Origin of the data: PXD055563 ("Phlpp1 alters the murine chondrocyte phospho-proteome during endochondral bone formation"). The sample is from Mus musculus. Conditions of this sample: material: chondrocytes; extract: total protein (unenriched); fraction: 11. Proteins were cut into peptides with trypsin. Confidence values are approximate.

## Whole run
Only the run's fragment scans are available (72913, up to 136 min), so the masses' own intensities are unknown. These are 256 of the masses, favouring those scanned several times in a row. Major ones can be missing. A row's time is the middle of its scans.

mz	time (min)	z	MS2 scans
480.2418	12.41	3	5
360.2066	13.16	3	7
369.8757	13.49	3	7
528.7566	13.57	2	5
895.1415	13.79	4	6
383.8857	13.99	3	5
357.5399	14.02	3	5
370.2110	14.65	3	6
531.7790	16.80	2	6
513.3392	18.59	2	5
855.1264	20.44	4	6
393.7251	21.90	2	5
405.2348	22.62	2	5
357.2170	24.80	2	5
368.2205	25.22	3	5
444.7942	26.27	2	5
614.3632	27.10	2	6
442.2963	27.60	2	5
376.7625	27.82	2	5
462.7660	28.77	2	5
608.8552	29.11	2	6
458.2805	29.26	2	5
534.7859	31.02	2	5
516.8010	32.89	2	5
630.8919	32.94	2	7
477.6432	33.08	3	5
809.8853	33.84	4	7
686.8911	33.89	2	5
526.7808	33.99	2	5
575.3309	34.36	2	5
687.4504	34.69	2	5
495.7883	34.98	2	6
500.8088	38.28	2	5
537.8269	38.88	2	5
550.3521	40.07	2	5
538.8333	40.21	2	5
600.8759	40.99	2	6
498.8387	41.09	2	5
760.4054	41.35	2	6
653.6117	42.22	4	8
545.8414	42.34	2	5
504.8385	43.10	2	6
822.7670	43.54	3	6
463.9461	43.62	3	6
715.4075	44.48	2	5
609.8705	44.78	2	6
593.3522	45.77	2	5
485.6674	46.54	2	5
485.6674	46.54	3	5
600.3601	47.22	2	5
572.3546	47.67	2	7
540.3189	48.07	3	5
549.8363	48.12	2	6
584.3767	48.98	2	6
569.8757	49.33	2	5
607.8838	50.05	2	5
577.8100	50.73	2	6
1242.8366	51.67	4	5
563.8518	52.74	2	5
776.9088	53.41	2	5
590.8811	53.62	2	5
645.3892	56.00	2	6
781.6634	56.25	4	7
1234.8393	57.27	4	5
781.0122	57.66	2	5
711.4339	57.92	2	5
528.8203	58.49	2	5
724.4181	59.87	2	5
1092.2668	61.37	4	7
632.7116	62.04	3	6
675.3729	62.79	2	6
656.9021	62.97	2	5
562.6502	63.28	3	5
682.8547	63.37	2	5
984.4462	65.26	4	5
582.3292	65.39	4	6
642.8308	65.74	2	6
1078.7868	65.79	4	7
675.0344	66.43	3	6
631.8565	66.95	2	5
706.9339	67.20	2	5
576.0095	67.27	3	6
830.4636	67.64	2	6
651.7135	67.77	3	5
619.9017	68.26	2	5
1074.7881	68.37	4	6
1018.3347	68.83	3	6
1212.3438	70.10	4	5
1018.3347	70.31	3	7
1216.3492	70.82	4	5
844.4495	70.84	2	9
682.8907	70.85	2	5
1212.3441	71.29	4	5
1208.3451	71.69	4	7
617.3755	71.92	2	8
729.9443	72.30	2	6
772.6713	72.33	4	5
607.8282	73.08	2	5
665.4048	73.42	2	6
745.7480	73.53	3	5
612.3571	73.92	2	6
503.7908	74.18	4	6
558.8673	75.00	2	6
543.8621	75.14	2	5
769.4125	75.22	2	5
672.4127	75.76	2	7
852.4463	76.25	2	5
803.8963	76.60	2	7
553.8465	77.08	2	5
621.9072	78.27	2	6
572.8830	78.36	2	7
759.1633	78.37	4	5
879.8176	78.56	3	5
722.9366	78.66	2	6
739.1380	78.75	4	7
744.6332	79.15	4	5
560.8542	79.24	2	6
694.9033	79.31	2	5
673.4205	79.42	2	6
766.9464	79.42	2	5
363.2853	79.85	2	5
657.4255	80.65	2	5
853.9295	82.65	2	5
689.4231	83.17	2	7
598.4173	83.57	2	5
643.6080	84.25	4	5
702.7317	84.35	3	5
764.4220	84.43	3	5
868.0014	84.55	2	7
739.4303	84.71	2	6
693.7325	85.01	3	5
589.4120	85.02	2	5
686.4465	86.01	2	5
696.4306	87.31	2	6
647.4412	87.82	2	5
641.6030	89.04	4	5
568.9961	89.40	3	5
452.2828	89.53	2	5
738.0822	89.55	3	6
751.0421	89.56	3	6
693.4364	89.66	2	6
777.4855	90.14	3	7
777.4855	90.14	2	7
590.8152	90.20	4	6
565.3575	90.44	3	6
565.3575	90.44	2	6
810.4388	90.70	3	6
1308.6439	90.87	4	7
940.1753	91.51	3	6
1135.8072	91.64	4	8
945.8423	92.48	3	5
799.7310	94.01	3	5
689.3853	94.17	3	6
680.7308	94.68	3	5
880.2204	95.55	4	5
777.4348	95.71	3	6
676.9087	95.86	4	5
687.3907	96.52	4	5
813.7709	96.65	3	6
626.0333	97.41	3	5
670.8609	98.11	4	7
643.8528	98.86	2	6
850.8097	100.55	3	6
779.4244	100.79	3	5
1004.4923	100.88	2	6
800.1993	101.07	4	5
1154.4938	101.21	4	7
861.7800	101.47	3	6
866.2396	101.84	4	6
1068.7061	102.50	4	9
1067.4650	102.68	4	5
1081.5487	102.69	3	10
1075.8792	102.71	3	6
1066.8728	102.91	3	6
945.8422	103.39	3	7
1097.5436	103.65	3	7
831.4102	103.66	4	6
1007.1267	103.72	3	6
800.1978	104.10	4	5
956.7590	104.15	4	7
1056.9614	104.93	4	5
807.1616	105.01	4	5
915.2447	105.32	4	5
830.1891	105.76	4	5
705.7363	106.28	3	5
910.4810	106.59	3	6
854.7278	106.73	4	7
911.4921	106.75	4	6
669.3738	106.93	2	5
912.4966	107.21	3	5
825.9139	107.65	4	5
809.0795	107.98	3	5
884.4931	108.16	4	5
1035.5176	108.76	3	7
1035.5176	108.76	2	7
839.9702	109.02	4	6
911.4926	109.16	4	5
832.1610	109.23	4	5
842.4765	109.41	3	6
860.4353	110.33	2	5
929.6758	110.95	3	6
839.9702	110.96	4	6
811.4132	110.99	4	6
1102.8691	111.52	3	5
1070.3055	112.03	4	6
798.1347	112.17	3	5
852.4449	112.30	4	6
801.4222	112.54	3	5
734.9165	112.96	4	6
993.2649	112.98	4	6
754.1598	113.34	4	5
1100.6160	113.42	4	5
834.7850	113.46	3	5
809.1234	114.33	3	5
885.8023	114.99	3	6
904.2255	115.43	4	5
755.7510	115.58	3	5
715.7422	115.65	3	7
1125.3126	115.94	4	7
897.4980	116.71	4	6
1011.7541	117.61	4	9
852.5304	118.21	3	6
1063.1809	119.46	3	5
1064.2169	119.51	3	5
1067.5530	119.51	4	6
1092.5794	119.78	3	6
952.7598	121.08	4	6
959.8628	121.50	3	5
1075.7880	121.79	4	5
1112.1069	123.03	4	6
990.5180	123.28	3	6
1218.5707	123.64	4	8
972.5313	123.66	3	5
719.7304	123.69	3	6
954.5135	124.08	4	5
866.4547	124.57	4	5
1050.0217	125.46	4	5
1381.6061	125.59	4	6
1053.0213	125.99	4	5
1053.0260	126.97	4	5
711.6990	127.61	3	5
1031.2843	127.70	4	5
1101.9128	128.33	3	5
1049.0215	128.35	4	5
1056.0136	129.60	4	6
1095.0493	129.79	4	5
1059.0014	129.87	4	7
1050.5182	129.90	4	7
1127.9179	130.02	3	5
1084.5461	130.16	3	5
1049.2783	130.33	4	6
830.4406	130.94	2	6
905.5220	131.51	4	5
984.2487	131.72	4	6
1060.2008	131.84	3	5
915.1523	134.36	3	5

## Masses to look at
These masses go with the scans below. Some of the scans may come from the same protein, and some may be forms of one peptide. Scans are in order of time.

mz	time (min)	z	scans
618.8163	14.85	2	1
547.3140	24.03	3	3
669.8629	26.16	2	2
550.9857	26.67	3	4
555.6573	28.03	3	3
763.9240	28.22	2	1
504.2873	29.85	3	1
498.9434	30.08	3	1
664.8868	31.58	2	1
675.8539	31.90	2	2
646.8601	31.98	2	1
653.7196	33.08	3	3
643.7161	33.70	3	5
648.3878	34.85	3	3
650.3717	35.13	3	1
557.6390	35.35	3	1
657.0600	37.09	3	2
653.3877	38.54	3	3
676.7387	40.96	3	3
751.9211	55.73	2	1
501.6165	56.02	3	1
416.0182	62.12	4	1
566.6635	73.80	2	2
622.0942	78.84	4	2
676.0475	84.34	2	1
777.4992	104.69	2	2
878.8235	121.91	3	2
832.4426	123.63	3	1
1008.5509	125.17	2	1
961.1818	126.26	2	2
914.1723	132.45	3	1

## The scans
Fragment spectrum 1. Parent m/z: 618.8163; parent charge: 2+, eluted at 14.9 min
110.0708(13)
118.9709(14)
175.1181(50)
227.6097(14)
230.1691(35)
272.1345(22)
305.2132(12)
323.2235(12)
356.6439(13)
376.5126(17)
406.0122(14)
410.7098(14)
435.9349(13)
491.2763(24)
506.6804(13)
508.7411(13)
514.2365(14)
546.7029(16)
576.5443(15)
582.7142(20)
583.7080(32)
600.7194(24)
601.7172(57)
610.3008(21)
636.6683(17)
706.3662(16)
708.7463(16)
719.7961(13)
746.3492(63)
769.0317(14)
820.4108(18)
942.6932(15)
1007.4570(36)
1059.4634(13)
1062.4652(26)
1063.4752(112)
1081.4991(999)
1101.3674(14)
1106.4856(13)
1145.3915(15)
Proposed sequence: (+304.21)-GEGASNQNR
Reliability: 90%
Competing matches: none in contention
From: Ribosome-binding protein 1 (Rrbp1, Q99PL5)
Fragment matches:
ion	m/z
y1	175.1181
y2-NH3	272.1345
cleaved tag	305.2132
b2	491.2763
y4-NH3	514.2365
precursor-NH3++	610.3008
b5	706.3662
y7	746.3492
b6	820.4108

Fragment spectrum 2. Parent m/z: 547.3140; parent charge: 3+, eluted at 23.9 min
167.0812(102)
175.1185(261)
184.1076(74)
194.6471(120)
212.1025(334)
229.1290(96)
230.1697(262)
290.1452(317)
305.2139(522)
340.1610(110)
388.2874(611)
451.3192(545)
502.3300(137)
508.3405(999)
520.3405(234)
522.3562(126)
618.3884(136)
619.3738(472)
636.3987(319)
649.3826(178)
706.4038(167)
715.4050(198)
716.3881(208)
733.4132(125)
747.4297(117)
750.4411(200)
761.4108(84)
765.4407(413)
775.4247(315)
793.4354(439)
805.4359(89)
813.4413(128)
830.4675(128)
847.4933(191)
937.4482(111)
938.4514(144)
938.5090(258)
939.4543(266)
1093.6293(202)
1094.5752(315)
Proposed sequence: K(+304.21)SEGSPNQGK(+304.21)
Reliability: 90%
Competing matches: (+304.21)-KSEGSPNQGK(+304.21) (10%)
From: Ribosome-binding protein 1 (Rrbp1, Q99PL5)
Fragment matches (best match):
ion	m/z
internal-PN-CO	184.1076
internal-PN	212.1025
cleaved tag	305.2139
internal-PNQ	340.1610
y1	451.3192
b2-H2O	502.3300
y2	508.3405
b2	520.3405
y3-H2O	618.3884
y3-NH3	619.3738
y3	636.3987
b3	649.3826
b4	706.4038
y4-NH3	733.4132
y4	750.4411
a5	765.4407
b5-H2O	775.4247
b5	793.4354
y5-NH3	830.4675
y5	847.4933

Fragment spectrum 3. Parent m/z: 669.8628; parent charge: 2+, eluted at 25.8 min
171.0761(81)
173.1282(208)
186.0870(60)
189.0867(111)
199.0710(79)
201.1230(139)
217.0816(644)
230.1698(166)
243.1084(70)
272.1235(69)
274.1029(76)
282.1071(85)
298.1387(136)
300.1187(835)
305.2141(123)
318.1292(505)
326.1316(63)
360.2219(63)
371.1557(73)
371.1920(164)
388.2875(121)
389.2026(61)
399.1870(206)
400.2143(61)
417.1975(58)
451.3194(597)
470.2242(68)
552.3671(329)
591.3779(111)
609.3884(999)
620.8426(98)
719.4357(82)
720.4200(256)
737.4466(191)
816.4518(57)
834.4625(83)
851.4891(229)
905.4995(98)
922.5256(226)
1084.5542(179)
Proposed sequence: TDTVANQGTK(+304.21)
Reliability: 99%
Competing matches: none in contention
From: Ribosome-binding protein 1 (Rrbp1, Q99PL5)
Fragment matches:
ion	m/z
internal-TV-CO	173.1282
internal-AN	186.0870
a2	189.0867
b2-H2O	199.0710
internal-TV	201.1230
b2	217.0816
internal-NQ	243.1084
b3-H2O	300.1187
cleaved tag	305.2141
b3	318.1292
a4	389.2026
b4-H2O	399.1870
b4	417.1975
y1	451.3194
b5-H2O	470.2242
y2	552.3671
y3-H2O	591.3779
y3	609.3884
y4-H2O	719.4357
y4-NH3	720.4200
y4	737.4466
y5-NH3	834.4625
y5	851.4891
y6-NH3	905.4995
y6	922.5256

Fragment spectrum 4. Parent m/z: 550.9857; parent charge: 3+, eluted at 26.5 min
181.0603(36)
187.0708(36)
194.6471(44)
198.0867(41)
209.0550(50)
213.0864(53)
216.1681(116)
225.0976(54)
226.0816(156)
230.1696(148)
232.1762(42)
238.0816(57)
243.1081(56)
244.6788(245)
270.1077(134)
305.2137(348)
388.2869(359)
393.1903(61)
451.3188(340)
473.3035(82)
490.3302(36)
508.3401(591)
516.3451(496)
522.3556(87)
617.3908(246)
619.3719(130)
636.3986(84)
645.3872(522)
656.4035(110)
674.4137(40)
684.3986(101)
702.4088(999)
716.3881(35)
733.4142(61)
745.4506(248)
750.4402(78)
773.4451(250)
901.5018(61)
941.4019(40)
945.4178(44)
Proposed sequence: K(+304.21)GEGPQNQGK(+304.21)
Reliability: 70%
Competing matches: (+304.21)-KGEGPQNQGK(+304.21) (25%)
From: Ribosome-binding protein 1 (Rrbp1, Q99PL5)
Fragment matches (best match):
ion	m/z
cleaved tag	305.2137
y1	451.3188
b2-NH3	473.3035
b2	490.3302
y2	508.3401
b3	619.3719
y3	636.3986
y4-NH3	733.4142
a5	745.4506
y4	750.4402
b5	773.4451
b6	901.5018

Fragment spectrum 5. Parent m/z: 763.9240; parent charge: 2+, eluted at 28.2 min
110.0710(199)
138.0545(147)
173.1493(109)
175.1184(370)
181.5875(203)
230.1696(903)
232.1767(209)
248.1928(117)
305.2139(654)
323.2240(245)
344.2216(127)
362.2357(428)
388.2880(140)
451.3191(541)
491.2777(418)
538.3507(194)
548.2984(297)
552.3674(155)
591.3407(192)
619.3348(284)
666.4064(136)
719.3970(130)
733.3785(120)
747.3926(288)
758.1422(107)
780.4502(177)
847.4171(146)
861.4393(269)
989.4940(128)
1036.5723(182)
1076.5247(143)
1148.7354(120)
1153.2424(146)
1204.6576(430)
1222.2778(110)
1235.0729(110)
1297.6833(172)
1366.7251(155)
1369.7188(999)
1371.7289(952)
Proposed sequence: (+304.21)-GEGAQNQSK(+304.21)
Reliability: 99%
Competing matches: none in contention
From: Ribosome-binding protein 1 (Rrbp1, Q99PL5)
Fragment matches:
ion	m/z
cleaved tag	305.2139
b1	362.2357
y1	451.3191
b2	491.2777
y2	538.3507
b3	548.2984
a4	591.3407
b4	619.3348
y3	666.4064
a5	719.3970
b5	747.3926
y4	780.4502
b6	861.4393
b7	989.4940
y7	1036.5723
b8	1076.5247

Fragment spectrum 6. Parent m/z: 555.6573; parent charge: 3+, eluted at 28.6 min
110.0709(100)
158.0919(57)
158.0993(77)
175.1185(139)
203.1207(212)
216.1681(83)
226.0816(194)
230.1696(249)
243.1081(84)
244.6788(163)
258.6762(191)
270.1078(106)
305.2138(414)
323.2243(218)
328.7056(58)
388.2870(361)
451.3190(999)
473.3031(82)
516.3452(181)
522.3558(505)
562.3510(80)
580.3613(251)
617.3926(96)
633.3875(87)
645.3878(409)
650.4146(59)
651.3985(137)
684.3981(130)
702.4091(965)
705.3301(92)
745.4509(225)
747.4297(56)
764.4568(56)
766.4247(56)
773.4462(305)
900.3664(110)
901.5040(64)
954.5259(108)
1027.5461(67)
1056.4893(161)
Proposed sequence: (+304.21)-KGEGPQNQAK(+304.21)
Reliability: 75%
Competing matches: K(+304.21)GEGPQNQAK(+304.21) (20%)
From: Ribosome-binding protein 1 (Rrbp1, Q99PL5)
Fragment matches (best match):
ion	m/z
cleaved tag	305.2138
y1	451.3190
b2-NH3	473.3031
y2	522.3558
y3-NH3	633.3875
y3	650.4146
a5	745.4509
y4-NH3	747.4297
y4	764.4568
b5	773.4462
b6	901.5040

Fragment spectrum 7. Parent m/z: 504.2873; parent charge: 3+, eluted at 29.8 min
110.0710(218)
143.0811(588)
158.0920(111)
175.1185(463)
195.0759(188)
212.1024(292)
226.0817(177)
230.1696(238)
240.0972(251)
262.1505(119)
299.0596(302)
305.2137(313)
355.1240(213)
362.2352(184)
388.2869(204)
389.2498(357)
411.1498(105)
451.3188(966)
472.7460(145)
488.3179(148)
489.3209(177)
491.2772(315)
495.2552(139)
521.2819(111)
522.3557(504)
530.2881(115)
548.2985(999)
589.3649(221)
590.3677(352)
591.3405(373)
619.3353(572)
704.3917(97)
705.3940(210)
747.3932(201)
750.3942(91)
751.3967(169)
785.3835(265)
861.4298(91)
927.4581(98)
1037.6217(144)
Proposed sequence: (+304.21)-GEGAQNQAK(+304.21)
Reliability: 99%
Competing matches: none in contention
From: Ribosome-binding protein 1 (Rrbp1, Q99PL5)
Fragment matches:
ion	m/z
cleaved tag	305.2137
b1	362.2352
y1	451.3188
b2	491.2772
y2	522.3557
b3-H2O	530.2881
b3	548.2985
a4	591.3405
b4	619.3353
b5	747.3932
b6	861.4298

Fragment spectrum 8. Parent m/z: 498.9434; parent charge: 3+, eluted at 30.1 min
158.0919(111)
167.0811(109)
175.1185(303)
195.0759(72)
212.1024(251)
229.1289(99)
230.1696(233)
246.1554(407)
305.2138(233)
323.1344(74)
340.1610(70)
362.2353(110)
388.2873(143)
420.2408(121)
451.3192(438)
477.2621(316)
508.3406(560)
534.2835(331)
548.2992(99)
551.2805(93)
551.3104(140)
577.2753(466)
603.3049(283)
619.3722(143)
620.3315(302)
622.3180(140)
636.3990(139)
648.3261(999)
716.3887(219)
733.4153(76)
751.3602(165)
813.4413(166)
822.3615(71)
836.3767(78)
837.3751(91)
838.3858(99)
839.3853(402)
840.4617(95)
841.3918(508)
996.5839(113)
Proposed sequence: (+304.21)-GDGNPNQGK(+304.21)
Reliability: 99%
Competing matches: none in contention
From: Ribosome-binding protein 1 (Rrbp1, Q99PL5)
Fragment matches:
ion	m/z
cleaved tag	305.2138
internal-PNQ	340.1610
b1	362.2353
y1	451.3192
b2	477.2621
y2	508.3406
b3	534.2835
y3-NH3	619.3722
a4	620.3315
y3	636.3990
b4	648.3261
y4-NH3	733.4153

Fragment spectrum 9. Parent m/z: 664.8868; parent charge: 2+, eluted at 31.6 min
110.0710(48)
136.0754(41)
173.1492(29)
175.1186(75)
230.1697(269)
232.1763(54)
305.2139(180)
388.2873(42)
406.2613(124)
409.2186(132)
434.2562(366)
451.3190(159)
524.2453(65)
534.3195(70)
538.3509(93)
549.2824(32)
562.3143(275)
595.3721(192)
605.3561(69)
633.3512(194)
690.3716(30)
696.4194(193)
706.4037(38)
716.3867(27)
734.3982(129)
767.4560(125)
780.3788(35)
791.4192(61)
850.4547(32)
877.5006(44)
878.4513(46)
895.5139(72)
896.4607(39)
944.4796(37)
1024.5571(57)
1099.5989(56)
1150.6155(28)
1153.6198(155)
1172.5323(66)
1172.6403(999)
Proposed sequence: (+304.21)-EQATGSK(+304.21)
Reliability: 99%
Competing matches: none in contention
From: Induced myeloid leukemia cell differentiation protein Mcl-1 homolog (Mcl1, P97287)
Fragment matches:
ion	m/z
cleaved tag	305.2139
a1	406.2613
b1	434.2562
y1	451.3190
a2	534.3195
y2	538.3509
b2	562.3143
y3	595.3721
a3	605.3561
b3	633.3512
y4	696.4194
a4	706.4037
b4-H2O	716.3867
b4	734.3982
y5	767.4560
b5	791.4192
a6	850.4547
y6-H2O	877.5006
b6	878.4513
y6	895.5139

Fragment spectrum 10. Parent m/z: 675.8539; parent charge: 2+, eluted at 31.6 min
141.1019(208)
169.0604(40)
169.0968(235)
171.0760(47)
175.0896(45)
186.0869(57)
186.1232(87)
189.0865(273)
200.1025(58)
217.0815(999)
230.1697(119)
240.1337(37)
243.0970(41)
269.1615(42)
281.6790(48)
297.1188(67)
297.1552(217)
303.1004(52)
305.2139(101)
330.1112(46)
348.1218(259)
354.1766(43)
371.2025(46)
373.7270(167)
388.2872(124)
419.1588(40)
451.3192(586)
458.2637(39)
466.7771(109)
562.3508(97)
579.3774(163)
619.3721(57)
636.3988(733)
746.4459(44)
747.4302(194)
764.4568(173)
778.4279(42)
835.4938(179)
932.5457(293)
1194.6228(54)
Proposed sequence: SEMAPAQGQK(+304.21)
Reliability: 99%
Competing matches: none in contention
From: Ribosome-binding protein 1 (Rrbp1, Q99PL5)
Fragment matches:
ion	m/z
internal-AP-CO	141.1019
internal-AP	169.0968
internal-QG	186.0869
a2	189.0865
internal-AQ	200.1025
b2	217.0815
internal-APA	240.1337
internal-PAQ	297.1552
cleaved tag	305.2139
b3-H2O	330.1112
b3	348.1218
internal-PAQG	354.1766
b4	419.1588
y1	451.3192
y6-NH3++	458.2637
y6++	466.7771
y2-NH3	562.3508
y2	579.3774
y3-NH3	619.3721
y3	636.3988
y4-H2O	746.4459
y4-NH3	747.4302
y4	764.4568
y5	835.4938
y6	932.5457

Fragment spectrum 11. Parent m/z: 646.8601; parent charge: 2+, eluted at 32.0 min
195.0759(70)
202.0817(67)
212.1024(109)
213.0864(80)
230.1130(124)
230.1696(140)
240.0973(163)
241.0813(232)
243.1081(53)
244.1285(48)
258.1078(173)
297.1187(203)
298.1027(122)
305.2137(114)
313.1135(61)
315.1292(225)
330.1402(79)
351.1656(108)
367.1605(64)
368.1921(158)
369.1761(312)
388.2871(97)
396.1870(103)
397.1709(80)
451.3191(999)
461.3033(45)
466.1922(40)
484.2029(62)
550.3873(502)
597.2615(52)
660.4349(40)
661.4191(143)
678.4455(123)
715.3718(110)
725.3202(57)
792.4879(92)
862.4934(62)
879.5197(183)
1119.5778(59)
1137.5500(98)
Proposed sequence: QEGVSNQVK(+304.21)
Reliability: 99%
Competing matches: none in contention
From: Ribosome-binding protein 1 (Rrbp1, Q99PL5)
Fragment matches:
ion	m/z
internal-SN	202.0817
a2	230.1130
b2-H2O	240.0973
b2-NH3	241.0813
internal-NQ	243.1081
internal-GVS	244.1285
b2	258.1078
b3-H2O	297.1187
b3-NH3	298.1027
cleaved tag	305.2137
b3	315.1292
internal-SNQ	330.1402
b4-H2O	396.1870
b4-NH3	397.1709
y1	451.3191
b5-NH3	484.2029
y2	550.3873
b6-H2O	597.2615
y3-H2O	660.4349
y3-NH3	661.4191
y3	678.4455
b7-H2O	725.3202
y4	792.4879
y5-NH3	862.4934
y5	879.5197

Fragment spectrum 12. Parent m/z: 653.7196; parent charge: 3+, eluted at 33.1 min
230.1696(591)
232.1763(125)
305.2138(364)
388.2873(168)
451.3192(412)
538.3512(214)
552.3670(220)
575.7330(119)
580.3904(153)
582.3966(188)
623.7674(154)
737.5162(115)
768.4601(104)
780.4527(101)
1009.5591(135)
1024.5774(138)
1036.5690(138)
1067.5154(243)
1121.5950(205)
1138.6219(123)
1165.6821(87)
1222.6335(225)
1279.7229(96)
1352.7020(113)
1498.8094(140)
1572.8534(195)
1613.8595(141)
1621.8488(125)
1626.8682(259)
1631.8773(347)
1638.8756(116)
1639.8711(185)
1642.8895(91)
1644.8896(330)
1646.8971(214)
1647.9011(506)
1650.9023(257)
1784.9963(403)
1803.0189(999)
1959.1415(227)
Proposed sequence: (+304.21)-K(+304.21)GEGGQNQTK(+304.21)
Reliability: 85%
Competing matches: (+304.21)-K(+304.21)GEGAQNQSK(+304.21) (5%)
Fragment matches (best match):
ion	m/z
cleaved tag	305.2138
y1	451.3192
y2	552.3670
b1	737.5162
y7	1036.5690
b6	1165.6821
y9	1222.6335
b7	1279.7229
precursor	1959.1415

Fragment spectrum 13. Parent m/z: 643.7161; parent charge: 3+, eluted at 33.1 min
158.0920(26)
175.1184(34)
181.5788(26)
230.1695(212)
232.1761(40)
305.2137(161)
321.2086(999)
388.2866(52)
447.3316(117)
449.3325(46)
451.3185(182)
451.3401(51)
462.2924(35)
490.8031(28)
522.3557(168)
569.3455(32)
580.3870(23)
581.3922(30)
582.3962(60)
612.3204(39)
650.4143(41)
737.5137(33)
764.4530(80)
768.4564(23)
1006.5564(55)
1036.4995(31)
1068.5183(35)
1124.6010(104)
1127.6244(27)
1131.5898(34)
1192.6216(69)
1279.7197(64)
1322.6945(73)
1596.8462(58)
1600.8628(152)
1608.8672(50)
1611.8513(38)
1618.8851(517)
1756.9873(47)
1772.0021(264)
Proposed sequence: (+304.21)-K(+304.21)GEGGQNQAK(+304.21)
Reliability: 99%
Competing matches: none in contention
From: Ribosome-binding protein 1 (Rrbp1, Q99PL5)
Fragment matches:
ion	m/z
cleaved tag	305.2137
y1	451.3185
b3++	462.2924
b4++	490.8031
y2	522.3557
y3	650.4143
b1	737.5137
y4	764.4530
y7	1006.5564
y9	1192.6216
b7	1279.7197

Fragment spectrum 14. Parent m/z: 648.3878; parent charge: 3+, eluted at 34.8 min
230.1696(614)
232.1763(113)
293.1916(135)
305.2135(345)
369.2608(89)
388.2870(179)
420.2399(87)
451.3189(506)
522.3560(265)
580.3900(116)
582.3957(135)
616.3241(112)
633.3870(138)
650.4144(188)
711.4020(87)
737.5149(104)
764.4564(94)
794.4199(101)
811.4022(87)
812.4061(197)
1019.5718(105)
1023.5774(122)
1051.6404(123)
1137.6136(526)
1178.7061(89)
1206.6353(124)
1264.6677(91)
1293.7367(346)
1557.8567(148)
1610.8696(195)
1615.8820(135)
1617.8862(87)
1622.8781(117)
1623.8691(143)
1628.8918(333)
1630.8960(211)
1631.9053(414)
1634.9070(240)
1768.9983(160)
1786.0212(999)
Relative to scan 7, the neutral mass is about 432.30 Da heavier. Shared peaks include scan 7's y1 and y2. Moved by the same mass: that scan's b4 to 1051.6404 (b5 here), b6 to 1293.7367 (b7 here).
Proposed sequence: (+304.21)-K(+304.21)GEGAQNQAK(+304.21)
Reliability: 99%
Competing matches: none in contention
From: Ribosome-binding protein 1 (Rrbp1, Q99PL5)
Fragment matches:
ion	m/z
cleaved tag	305.2135
b1++	369.2608
y1	451.3189
y2	522.3560
y3-NH3	633.3870
y3	650.4144
b8++	711.4020
b1	737.5149
y4	764.4564
b5	1051.6404
y9	1206.6353
b7	1293.7367

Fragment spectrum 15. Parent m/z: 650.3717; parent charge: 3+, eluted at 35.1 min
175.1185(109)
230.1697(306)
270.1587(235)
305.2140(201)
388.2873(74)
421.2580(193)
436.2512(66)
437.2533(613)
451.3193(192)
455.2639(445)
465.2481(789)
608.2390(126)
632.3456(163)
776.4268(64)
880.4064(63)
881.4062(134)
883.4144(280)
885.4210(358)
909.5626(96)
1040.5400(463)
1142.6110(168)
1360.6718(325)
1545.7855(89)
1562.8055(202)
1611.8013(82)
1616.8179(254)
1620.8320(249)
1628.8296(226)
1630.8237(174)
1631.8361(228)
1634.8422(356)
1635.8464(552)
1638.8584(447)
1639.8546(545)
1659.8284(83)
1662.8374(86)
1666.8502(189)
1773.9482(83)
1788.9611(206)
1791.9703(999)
Proposed sequence: unidentified

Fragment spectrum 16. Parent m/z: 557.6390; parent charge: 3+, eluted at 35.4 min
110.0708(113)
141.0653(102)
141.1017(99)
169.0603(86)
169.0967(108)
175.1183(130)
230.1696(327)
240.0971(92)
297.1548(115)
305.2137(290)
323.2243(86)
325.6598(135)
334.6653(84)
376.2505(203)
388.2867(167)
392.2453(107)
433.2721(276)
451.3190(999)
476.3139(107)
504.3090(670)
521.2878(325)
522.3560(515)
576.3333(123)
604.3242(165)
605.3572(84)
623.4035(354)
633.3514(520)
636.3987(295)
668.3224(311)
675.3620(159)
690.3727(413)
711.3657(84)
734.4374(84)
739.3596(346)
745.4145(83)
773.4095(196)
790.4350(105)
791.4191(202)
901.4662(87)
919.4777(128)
Against scan 10, this peptide measures about 320.20 Da heavier. The peaks in common include that scan's y1 and y3. Shifted by that mass: that scan's b3 to 668.3224, b4 to 739.3596.
Proposed sequence: (+304.21)-SEM(+15.99)APAQGQK(+304.21)
Reliability: 99%
Competing matches: none in contention
From: Ribosome-binding protein 1 (Rrbp1, Q99PL5)
Fragment matches:
ion	m/z
internal-PAQ	297.1548
cleaved tag	305.2137
b1	392.2453
y1	451.3190
b2	521.2878
b3-CH4SO	604.3242
y3	636.3987
b3	668.3224
b4-CH4SO	675.3620
a4	711.3657
b4	739.3596
Apparently also in the isolation window: (+304.21)-AGAEGTQQTAK(+304.21), 3+, precursor 557.32. Ions: b2 433.2721, b3 504.3090, y2 522.3560, y3 623.4035, b4 633.3514, b5 690.3727, b6 791.4191, b7 919.4777

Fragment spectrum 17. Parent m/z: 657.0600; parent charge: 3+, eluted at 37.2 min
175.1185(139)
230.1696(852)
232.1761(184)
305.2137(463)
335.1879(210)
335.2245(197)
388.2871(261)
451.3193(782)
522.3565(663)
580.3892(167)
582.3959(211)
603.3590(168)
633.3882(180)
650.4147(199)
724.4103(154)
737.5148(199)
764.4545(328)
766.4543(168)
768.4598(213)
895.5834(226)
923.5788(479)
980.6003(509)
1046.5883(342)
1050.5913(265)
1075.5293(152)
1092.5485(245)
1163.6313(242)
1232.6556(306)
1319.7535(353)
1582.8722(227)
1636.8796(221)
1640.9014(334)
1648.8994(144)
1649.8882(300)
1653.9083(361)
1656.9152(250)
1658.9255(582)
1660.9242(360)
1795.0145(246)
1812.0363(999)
Proposed sequence: (+304.21)-K(+304.21)GEGPQNQAK(+304.21)
Reliability: 99%
Competing matches: none in contention
From: Ribosome-binding protein 1 (Rrbp1, Q99PL5)
Fragment matches:
ion	m/z
cleaved tag	305.2137
y1	451.3193
y2	522.3565
b6++	603.3590
y3-NH3	633.3882
y3	650.4147
b8++	724.4103
b1	737.5148
y4	764.4545
a3	895.5834
b3	923.5788
b4	980.6003
y7	1046.5883
y9	1232.6556
b7	1319.7535

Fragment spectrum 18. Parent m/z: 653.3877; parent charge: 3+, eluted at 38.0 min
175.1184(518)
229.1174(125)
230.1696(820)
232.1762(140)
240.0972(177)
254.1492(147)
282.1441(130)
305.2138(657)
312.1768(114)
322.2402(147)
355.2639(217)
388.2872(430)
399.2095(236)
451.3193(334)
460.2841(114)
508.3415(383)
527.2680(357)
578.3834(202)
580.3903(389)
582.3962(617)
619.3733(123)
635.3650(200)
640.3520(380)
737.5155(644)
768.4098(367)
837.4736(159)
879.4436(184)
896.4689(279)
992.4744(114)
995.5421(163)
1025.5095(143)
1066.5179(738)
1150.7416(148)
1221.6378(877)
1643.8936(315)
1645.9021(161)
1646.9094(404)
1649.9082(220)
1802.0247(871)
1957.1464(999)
Proposed sequence: (+304.21)-K(+304.21)PEGTSNQGK(+304.21)
Reliability: 99%
Competing matches: none in contention
From: Ribosome-binding protein 1 (Rrbp1, Q99PL5)
Fragment matches:
ion	m/z
cleaved tag	305.2138
y1	451.3193
y2	508.3415
y3-NH3	619.3733
b1	737.5155
y5	837.4736
y7	995.5421
y9	1221.6378

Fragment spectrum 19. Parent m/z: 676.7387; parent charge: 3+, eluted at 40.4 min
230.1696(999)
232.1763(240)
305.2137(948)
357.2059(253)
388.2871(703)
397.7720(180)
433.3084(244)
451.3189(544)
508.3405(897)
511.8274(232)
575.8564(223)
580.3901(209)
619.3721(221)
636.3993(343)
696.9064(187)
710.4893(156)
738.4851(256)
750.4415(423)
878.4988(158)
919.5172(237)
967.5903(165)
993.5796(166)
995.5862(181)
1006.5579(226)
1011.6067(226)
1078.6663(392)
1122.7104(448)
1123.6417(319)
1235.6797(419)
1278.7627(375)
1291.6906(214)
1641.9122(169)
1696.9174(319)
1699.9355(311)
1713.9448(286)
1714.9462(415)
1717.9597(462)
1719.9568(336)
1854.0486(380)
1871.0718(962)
Proposed sequence: (+304.21)-K(+304.21)GVEGAQNQGK(+304.21)
Reliability: 99%
Competing matches: none in contention
From: Ribosome-binding protein 1 (Rrbp1, Q99PL5)
Fragment matches:
ion	m/z
cleaved tag	305.2137
b2++	397.7720
y1-H2O	433.3084
y1	451.3189
y2	508.3405
b4++	511.8274
b6++	575.8564
y3-NH3	619.3721
y3	636.3993
b8++	696.9064
y4	750.4415
y5	878.4988
y7	1006.5579
b7	1278.7627
y10	1291.6906

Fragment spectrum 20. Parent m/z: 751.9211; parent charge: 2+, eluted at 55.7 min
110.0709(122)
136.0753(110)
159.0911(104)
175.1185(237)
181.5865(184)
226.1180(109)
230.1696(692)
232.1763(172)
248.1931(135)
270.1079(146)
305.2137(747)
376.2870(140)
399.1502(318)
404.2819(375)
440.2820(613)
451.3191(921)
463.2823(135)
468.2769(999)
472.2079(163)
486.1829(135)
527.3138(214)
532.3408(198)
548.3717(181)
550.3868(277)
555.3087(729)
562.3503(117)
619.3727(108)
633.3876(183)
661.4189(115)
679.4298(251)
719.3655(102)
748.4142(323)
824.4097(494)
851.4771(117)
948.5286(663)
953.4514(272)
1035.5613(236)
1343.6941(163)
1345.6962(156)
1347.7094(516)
Proposed sequence: (+304.21)-YSPGDEVK(+304.21)
Reliability: 99%
Competing matches: none in contention
From: Protein RRP5 homolog (Pdcd11, Q6NS46)
Fragment matches:
ion	m/z
imm. Y	136.0753
internal-PGD	270.1079
cleaved tag	305.2137
internal-PGDE	399.1502
a1	440.2820
y1	451.3191
b1	468.2769
a2	527.3138
y2	550.3868
b2	555.3087
y3-H2O	661.4189
y3	679.4298
b5	824.4097
y5	851.4771
y6	948.5286
b6	953.4514
y7	1035.5613

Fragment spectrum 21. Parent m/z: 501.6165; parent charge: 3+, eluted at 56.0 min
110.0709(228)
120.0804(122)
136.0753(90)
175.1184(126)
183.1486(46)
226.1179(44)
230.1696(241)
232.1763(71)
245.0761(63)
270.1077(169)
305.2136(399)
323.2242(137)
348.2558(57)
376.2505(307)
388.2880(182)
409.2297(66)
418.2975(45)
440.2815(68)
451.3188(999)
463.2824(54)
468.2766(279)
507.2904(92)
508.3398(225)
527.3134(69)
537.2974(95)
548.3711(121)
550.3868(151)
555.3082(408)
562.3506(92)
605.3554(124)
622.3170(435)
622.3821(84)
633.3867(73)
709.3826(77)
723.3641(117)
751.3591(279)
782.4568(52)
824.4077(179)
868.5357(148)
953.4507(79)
The same neutral mass as scan 20, in a different charge state and at about the same time. Recurring here: scan 20's b1, b2, b5, b6, y1 and y2.
Proposed sequence: (+304.21)-YSPGDEVK(+304.21)
Reliability: 99%
Competing matches: none in contention
From: Protein RRP5 homolog (Pdcd11, Q6NS46)
Fragment matches:
ion	m/z
imm. Y	136.0753
internal-PGD	270.1077
cleaved tag	305.2136
a1	440.2815
y1	451.3188
b1	468.2766
a2	527.3134
b2-H2O	537.2974
y2	550.3868
b2	555.3082
b4	709.3826
b5	824.4077
b6	953.4507

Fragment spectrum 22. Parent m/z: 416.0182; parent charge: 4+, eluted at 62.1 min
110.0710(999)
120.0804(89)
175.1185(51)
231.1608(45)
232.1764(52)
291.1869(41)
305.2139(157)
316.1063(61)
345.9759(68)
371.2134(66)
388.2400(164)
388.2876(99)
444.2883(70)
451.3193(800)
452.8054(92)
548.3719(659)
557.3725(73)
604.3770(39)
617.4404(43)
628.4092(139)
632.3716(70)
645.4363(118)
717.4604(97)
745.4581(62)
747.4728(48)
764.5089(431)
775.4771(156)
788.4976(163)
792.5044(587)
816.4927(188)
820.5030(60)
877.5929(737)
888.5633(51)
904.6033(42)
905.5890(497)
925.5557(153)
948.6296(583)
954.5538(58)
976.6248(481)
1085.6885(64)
Proposed sequence: (+304.21)-RLAFIAHPK(+304.21)
Reliability: 99%
Competing matches: none in contention
From: Large ribosomal subunit protein eL29 (Rpl29, P47915)
Fragment matches:
ion	m/z
imm. H	110.0710
imm. F	120.0804
b1++	231.1608
cleaved tag	305.2139
b4-NH3++	388.2400
b5-H2O++	444.2883
y1	451.3193
y2	548.3719
b2-NH3	557.3725
a3	617.4404
b3-NH3	628.4092
b3	645.4363
a4	764.5089
b4-NH3	775.4771
b4	792.5044
a5	877.5929
b5-NH3	888.5633
b5	905.5890
a6	948.6296
b6	976.6248

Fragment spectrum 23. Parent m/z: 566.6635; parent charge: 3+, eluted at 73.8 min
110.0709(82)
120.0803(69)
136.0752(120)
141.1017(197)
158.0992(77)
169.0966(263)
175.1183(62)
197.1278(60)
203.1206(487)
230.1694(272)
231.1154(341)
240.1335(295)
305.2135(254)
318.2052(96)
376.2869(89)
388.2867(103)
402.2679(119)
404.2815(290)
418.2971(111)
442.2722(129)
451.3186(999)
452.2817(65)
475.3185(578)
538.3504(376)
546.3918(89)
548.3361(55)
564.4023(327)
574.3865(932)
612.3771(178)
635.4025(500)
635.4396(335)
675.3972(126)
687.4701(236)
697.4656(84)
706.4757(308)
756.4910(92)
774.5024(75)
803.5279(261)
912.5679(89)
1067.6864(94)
Proposed sequence: (+304.21)-VAVLSC(+57.02)EPSK(+304.21)
Reliability: 99%
Competing matches: none in contention
From: Protein RRP5 homolog (Pdcd11, Q6NS46)
Fragment matches:
ion	m/z
cleaved tag	305.2135
y3++	318.2052
a1	376.2869
b1	404.2815
y1	451.3186
b2	475.3185
y2	538.3504
a3	546.3918
b3	574.3865
y3	635.4025
b4	687.4701
b5-H2O	756.4910
b5	774.5024

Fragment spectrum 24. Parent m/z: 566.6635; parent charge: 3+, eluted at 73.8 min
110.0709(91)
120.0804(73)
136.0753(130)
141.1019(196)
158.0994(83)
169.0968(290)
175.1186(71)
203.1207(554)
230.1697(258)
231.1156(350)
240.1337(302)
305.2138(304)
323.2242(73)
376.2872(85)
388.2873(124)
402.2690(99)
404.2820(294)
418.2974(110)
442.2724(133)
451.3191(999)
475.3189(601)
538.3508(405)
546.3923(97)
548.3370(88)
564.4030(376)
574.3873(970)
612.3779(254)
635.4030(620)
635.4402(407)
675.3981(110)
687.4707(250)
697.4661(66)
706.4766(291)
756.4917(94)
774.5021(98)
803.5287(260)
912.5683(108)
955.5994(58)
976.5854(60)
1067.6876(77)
The same precursor as scan 23 and at about the same time. Shared peaks include scan 23's b1, b2, b3, b4, b5, y1, y2 and y3.
Proposed sequence: (+304.21)-VAVLSC(+57.02)EPSK(+304.21)
Reliability: 99%
Competing matches: none in contention
From: Protein RRP5 homolog (Pdcd11, Q6NS46)
Fragment matches:
ion	m/z
cleaved tag	305.2138
a1	376.2872
b1	404.2820
y1	451.3191
b2	475.3189
y2	538.3508
a3	546.3923
b3	574.3873
y3	635.4030
b4	687.4707
b5-H2O	756.4917
b5	774.5021

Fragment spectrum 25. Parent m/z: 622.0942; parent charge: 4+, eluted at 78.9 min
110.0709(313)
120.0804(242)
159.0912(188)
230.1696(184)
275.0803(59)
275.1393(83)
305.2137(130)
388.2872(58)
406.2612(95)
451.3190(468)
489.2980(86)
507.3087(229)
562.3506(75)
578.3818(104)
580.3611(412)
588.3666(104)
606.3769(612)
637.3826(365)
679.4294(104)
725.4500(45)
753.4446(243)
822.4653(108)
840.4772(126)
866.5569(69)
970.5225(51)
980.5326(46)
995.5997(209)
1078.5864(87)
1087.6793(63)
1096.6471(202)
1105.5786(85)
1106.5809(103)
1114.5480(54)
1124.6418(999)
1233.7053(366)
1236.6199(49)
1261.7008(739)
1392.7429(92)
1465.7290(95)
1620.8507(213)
Proposed sequence: (+304.21)-K(+304.21)EEEHMIDWVEK(+304.21)
Reliability: 99%
Competing matches: none in contention
From: ATP synthase peripheral stalk subunit b, mitochondrial (Atp5pb, Q9CQQ7)
Fragment matches:
ion	m/z
imm. H	110.0709
imm. W	159.0912
cleaved tag	305.2137
y1	451.3190
b3-H2O++	489.2980
y2-H2O	562.3506
y2	580.3611
y3	679.4294
b2	866.5569
y5	980.5326
b3	995.5997
a4	1096.6471
b4	1124.6418
a5	1233.7053
b5	1261.7008
b6	1392.7429
b8	1620.8507

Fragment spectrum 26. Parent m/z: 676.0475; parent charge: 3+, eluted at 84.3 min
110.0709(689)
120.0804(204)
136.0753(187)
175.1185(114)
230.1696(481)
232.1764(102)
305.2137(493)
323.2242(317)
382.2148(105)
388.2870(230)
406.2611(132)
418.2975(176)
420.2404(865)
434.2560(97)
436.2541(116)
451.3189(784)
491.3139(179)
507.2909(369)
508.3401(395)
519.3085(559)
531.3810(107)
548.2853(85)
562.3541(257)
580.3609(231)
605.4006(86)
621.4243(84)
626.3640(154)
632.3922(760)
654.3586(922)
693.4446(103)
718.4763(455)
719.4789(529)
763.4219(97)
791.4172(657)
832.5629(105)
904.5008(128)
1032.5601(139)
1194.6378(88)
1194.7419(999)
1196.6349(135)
Proposed sequence: (+304.21)-MAFHLQATEIEK(+304.21)
Reliability: 99%
Competing matches: none in contention
From: Protein RRP5 homolog (Pdcd11, Q6NS46)
Fragment matches:
ion	m/z
imm. H	110.0709
imm. F	120.0804
cleaved tag	305.2137
b1	436.2541
y1	451.3189
b2	507.2909
y2-H2O	562.3541
y2	580.3609
a3	626.3640
b3	654.3586
y3	693.4446
a4	763.4219
b4	791.4172
b5	904.5008
b6	1032.5601

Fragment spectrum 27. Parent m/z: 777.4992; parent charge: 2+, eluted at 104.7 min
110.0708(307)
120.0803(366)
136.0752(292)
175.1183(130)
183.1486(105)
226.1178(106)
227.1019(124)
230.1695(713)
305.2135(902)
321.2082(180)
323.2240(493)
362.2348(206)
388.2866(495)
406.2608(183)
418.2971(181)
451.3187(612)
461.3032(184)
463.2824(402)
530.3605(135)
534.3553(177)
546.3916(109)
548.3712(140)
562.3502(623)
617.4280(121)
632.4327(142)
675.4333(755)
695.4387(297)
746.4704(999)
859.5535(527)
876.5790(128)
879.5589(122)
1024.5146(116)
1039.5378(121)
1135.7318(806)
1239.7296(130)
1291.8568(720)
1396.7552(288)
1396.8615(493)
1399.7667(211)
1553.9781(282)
Proposed sequence: (+304.21)-GTVLAIK(+304.21)PF
Reliability: 99%
Competing matches: none in contention
From: Protein RRP5 homolog (Pdcd11, Q6NS46)
Fragment matches:
ion	m/z
imm. F	120.0803
cleaved tag	305.2135
b1	362.2348
b2	463.2824
a3	534.3553
b3	562.3502
internal-AIK(+304.21)	617.4280
b4	675.4333
y3	695.4387
b5	746.4704
b6	859.5535
y5	879.5589
b7	1291.8568
precursor	1553.9781

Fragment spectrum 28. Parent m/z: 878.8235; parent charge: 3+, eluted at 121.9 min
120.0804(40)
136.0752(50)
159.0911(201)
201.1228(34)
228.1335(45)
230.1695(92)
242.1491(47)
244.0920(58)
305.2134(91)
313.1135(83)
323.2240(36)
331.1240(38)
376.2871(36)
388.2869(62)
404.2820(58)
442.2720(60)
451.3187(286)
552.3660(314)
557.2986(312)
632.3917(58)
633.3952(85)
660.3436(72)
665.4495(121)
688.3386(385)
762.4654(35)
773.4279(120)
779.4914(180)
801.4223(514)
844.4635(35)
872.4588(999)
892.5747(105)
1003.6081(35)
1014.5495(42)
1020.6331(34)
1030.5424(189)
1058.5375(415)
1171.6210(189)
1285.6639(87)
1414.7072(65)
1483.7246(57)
Proposed sequence: (+304.21)-HDMLAWINESLQLNLTK(+304.21)
Reliability: 99%
Competing matches: none in contention
From: Microtubule-associated protein RP/EB family member 1 (Mapre1, Q61166)
Fragment matches:
ion	m/z
imm. W	159.0911
internal-SL	201.1228
internal-IN	228.1335
internal-LQ	242.1491
internal-NE	244.0920
cleaved tag	305.2134
internal-NES-H2O	313.1135
internal-NES	331.1240
b1	442.2720
y1	451.3187
y2	552.3660
b2	557.2986
a3	660.3436
y3	665.4495
b3	688.3386
y4-NH3	762.4654
a4	773.4279
y4	779.4914
b4	801.4223
a5	844.4635
b5	872.4588
y5	892.5747
y6-NH3	1003.6081
y6	1020.6331
a6	1030.5424
b6	1058.5375
b7	1171.6210
b8	1285.6639
b9	1414.7072
b10-H2O	1483.7246

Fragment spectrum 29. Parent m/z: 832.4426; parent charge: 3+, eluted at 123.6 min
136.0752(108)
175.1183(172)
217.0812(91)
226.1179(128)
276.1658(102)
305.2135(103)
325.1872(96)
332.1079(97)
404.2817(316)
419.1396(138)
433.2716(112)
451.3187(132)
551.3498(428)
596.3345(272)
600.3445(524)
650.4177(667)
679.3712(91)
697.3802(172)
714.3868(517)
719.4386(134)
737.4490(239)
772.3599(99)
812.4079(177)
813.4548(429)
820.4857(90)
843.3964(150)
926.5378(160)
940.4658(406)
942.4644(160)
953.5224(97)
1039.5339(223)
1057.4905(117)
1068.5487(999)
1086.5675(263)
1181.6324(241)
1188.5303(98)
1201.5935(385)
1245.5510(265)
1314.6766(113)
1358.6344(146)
Proposed sequence: (+304.21)-VFVSTDDLLDC(+57.02)LVNPQVTR
Reliability: 99%
Competing matches: none in contention
From: HSPB1-associated protein 1 (Hspbap1, Q8BK58)
Fragment matches:
ion	m/z
y1	175.1183
internal-TD	217.0812
internal-PQ	226.1179
y2	276.1658
cleaved tag	305.2135
internal-PQV	325.1872
internal-TDD	332.1079
b1	404.2817
internal-STDD	419.1396
b2	551.3498
y5	600.3445
b3	650.4177
y6	714.3868
b4-H2O	719.4386
b4	737.4490
y7	813.4548
b5-H2O	820.4857
y8	926.5378
b6	953.5224
b7	1068.5487
y9	1086.5675
b8	1181.6324
y10	1201.5935
y11	1314.6766
Apparently also in the isolation window: (+304.21)-AGYTDQVVIGMDVAASEFYR, 3+, precursor 832.75. Ions: b2 433.2716, b3 596.3345, b4 697.3802, y6 772.3599, b5 812.4079, y7 843.3964, b6 940.4658, y8 942.4644, b7 1039.5339, y9 1057.4905, y10 1188.5303, y11 1245.5510, y12 1358.6344

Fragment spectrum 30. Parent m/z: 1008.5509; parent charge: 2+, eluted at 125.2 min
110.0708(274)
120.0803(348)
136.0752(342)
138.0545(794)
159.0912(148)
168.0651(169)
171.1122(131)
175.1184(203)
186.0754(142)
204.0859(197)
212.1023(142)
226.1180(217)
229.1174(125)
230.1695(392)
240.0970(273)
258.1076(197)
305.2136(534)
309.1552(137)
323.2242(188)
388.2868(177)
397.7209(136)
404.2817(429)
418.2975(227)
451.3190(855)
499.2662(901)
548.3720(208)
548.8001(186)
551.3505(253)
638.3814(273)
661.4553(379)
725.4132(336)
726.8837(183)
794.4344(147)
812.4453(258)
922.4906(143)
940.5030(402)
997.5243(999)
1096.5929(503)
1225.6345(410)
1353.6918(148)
Proposed sequence: (+304.21)-VFSSSQGVEQVVLGLY
Reliability: 99%
Competing matches: none in contention
From: U6 snRNA-associated Sm-like protein LSm8 (Lsm8, Q6ZWM4)
Fragment matches:
ion	m/z
imm. F	120.0803
imm. Y	136.0752
cleaved tag	305.2136
b1	404.2817
b2	551.3505
b3	638.3814
b4	725.4132
b5-H2O	794.4344
b5	812.4453
b6-H2O	922.4906
b6	940.5030
b7	997.5243
b8	1096.5929
b9	1225.6345
b10	1353.6918

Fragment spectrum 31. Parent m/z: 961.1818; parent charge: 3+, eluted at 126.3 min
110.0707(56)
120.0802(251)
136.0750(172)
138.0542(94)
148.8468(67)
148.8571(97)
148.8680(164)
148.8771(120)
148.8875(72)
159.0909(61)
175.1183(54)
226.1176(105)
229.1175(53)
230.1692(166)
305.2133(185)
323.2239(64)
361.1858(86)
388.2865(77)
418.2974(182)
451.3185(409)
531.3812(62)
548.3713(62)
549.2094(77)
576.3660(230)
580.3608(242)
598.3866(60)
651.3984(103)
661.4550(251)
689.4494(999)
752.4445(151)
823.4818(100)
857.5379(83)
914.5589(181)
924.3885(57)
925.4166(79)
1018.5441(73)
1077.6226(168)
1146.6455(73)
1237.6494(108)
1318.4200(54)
Proposed sequence: (+304.21)-LTGIPAGYC(+57.02)FVEFADLATAEK(+304.21)
Reliability: 99%
Competing matches: none in contention
From: tRNA selenocysteine 1-associated protein 1 (Trnau1ap, Q80VC6)
Fragment matches:
ion	m/z
imm. F	120.0802
imm. Y	136.0750
internal-PAG	226.1176
internal-VE	229.1175
cleaved tag	305.2133
b1	418.2974
y1	451.3185
a3	548.3713
internal-PAGYC(+57.02)	549.2094
b3	576.3660
y2	580.3608
y3	651.3984
a4	661.4550
b4	689.4494
y4	752.4445
y5	823.4818
b6	857.5379
b7	914.5589
b8	1077.6226
b9	1237.6494

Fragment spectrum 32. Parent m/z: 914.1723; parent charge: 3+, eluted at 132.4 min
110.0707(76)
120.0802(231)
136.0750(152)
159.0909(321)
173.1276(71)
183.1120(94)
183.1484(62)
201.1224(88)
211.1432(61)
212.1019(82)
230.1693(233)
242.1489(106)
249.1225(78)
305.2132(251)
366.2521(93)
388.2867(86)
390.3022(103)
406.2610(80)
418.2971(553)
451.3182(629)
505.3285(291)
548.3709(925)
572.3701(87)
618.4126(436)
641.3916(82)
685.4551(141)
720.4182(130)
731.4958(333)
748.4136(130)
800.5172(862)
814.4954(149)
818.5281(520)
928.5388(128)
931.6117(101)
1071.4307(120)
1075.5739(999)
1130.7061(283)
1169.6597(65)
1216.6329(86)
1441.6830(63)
Proposed sequence: (+304.21)-LPGLENM(+15.99)WLWVTFLGDPK(+304.21)
Reliability: 99%
Competing matches: none in contention
From: Glucose-6-phosphatase 3 (G6pc3, Q6NSQ9)
Fragment matches:
ion	m/z
imm. F	120.0802
imm. W	159.0909
internal-VT-CO	173.1276
internal-VT-H2O	183.1120
internal-VT	201.1224
internal-TF	249.1225
cleaved tag	305.2132
a1	390.3022
b1	418.2971
y1	451.3182
y2	548.3709
b3	572.3701
b4	685.4551
y4	720.4182
b5	814.4954
b6	928.5388
b7	1075.5739

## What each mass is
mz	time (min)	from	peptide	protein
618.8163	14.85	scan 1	(+304.21)-GEGASNQNR	Rrbp1
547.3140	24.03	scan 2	K(+304.21)SEGSPNQGK(+304.21) (site uncertain)	Rrbp1
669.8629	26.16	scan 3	TDTVANQGTK(+304.21)	Rrbp1
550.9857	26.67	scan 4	K(+304.21)GEGPQNQGK(+304.21) (site uncertain)	Rrbp1
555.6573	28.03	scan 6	(+304.21)-KGEGPQNQAK(+304.21) (site uncertain)	Rrbp1
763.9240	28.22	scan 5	(+304.21)-GEGAQNQSK(+304.21)	Rrbp1
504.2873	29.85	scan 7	(+304.21)-GEGAQNQAK(+304.21)	Rrbp1
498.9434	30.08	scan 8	(+304.21)-GDGNPNQGK(+304.21)	Rrbp1
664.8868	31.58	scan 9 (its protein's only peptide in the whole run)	(+304.21)-EQATGSK(+304.21)	Mcl1 (rests on one peptide)
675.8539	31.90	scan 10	SEMAPAQGQK(+304.21)	Rrbp1
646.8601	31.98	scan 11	QEGVSNQVK(+304.21)	Rrbp1
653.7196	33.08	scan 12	(+304.21)-K(+304.21)GEGGQNQTK(+304.21)	-
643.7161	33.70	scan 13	(+304.21)-K(+304.21)GEGGQNQAK(+304.21)	Rrbp1
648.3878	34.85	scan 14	(+304.21)-K(+304.21)GEGAQNQAK(+304.21)	Rrbp1
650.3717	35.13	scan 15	unknown	-
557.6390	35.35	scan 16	(+304.21)-SEM(+15.99)APAQGQK(+304.21)	Rrbp1
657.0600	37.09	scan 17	(+304.21)-K(+304.21)GEGPQNQAK(+304.21)	Rrbp1
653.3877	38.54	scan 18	(+304.21)-K(+304.21)PEGTSNQGK(+304.21)	Rrbp1
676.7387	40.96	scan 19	(+304.21)-K(+304.21)GVEGAQNQGK(+304.21)	Rrbp1
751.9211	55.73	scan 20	(+304.21)-YSPGDEVK(+304.21)	Pdcd11
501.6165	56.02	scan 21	(+304.21)-YSPGDEVK(+304.21)	Pdcd11
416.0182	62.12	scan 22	(+304.21)-RLAFIAHPK(+304.21)	Rpl29
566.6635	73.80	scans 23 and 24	(+304.21)-VAVLSC(+57.02)EPSK(+304.21)	Pdcd11
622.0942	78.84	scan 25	(+304.21)-K(+304.21)EEEHMIDWVEK(+304.21)	Atp5pb
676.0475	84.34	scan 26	(+304.21)-MAFHLQATEIEK(+304.21)	Pdcd11
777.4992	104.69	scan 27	(+304.21)-GTVLAIK(+304.21)PF	Pdcd11
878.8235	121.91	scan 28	(+304.21)-HDMLAWINESLQLNLTK(+304.21)	Mapre1
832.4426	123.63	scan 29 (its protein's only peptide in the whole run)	(+304.21)-VFVSTDDLLDC(+57.02)LVNPQVTR	Hspbap1 (rests on one peptide)
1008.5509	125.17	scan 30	(+304.21)-VFSSSQGVEQVVLGLY	Lsm8
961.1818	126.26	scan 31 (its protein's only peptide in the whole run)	(+304.21)-LTGIPAGYC(+57.02)FVEFADLATAEK(+304.21)	Trnau1ap (rests on one peptide)
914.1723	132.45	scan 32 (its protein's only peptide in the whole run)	(+304.21)-LPGLENM(+15.99)WLWVTFLGDPK(+304.21)	G6pc3 (rests on one peptide)

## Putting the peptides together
- Scans 1, 2, 3, 4, 5, 6, 7, 8, 10, 11, 13, 14, 16, 17, 18 and 19: 14 peptides of Ribosome-binding protein 1 (Rrbp1, Q99PL5). These scans cover residues 220-229, 260-269, 321-329, 380-390, 411-420, 441-450, 662-671, 723-731, 733-741, 743-771 and 803-812 of its 1605 residues.
- Scans 20, 21, 23, 24, 26 and 27: 4 peptides of Protein RRP5 homolog (Pdcd11, Q6NS46). These scans cover residues 458-466, 497-504, 594-603 and 1617-1628 of its 1862 residues.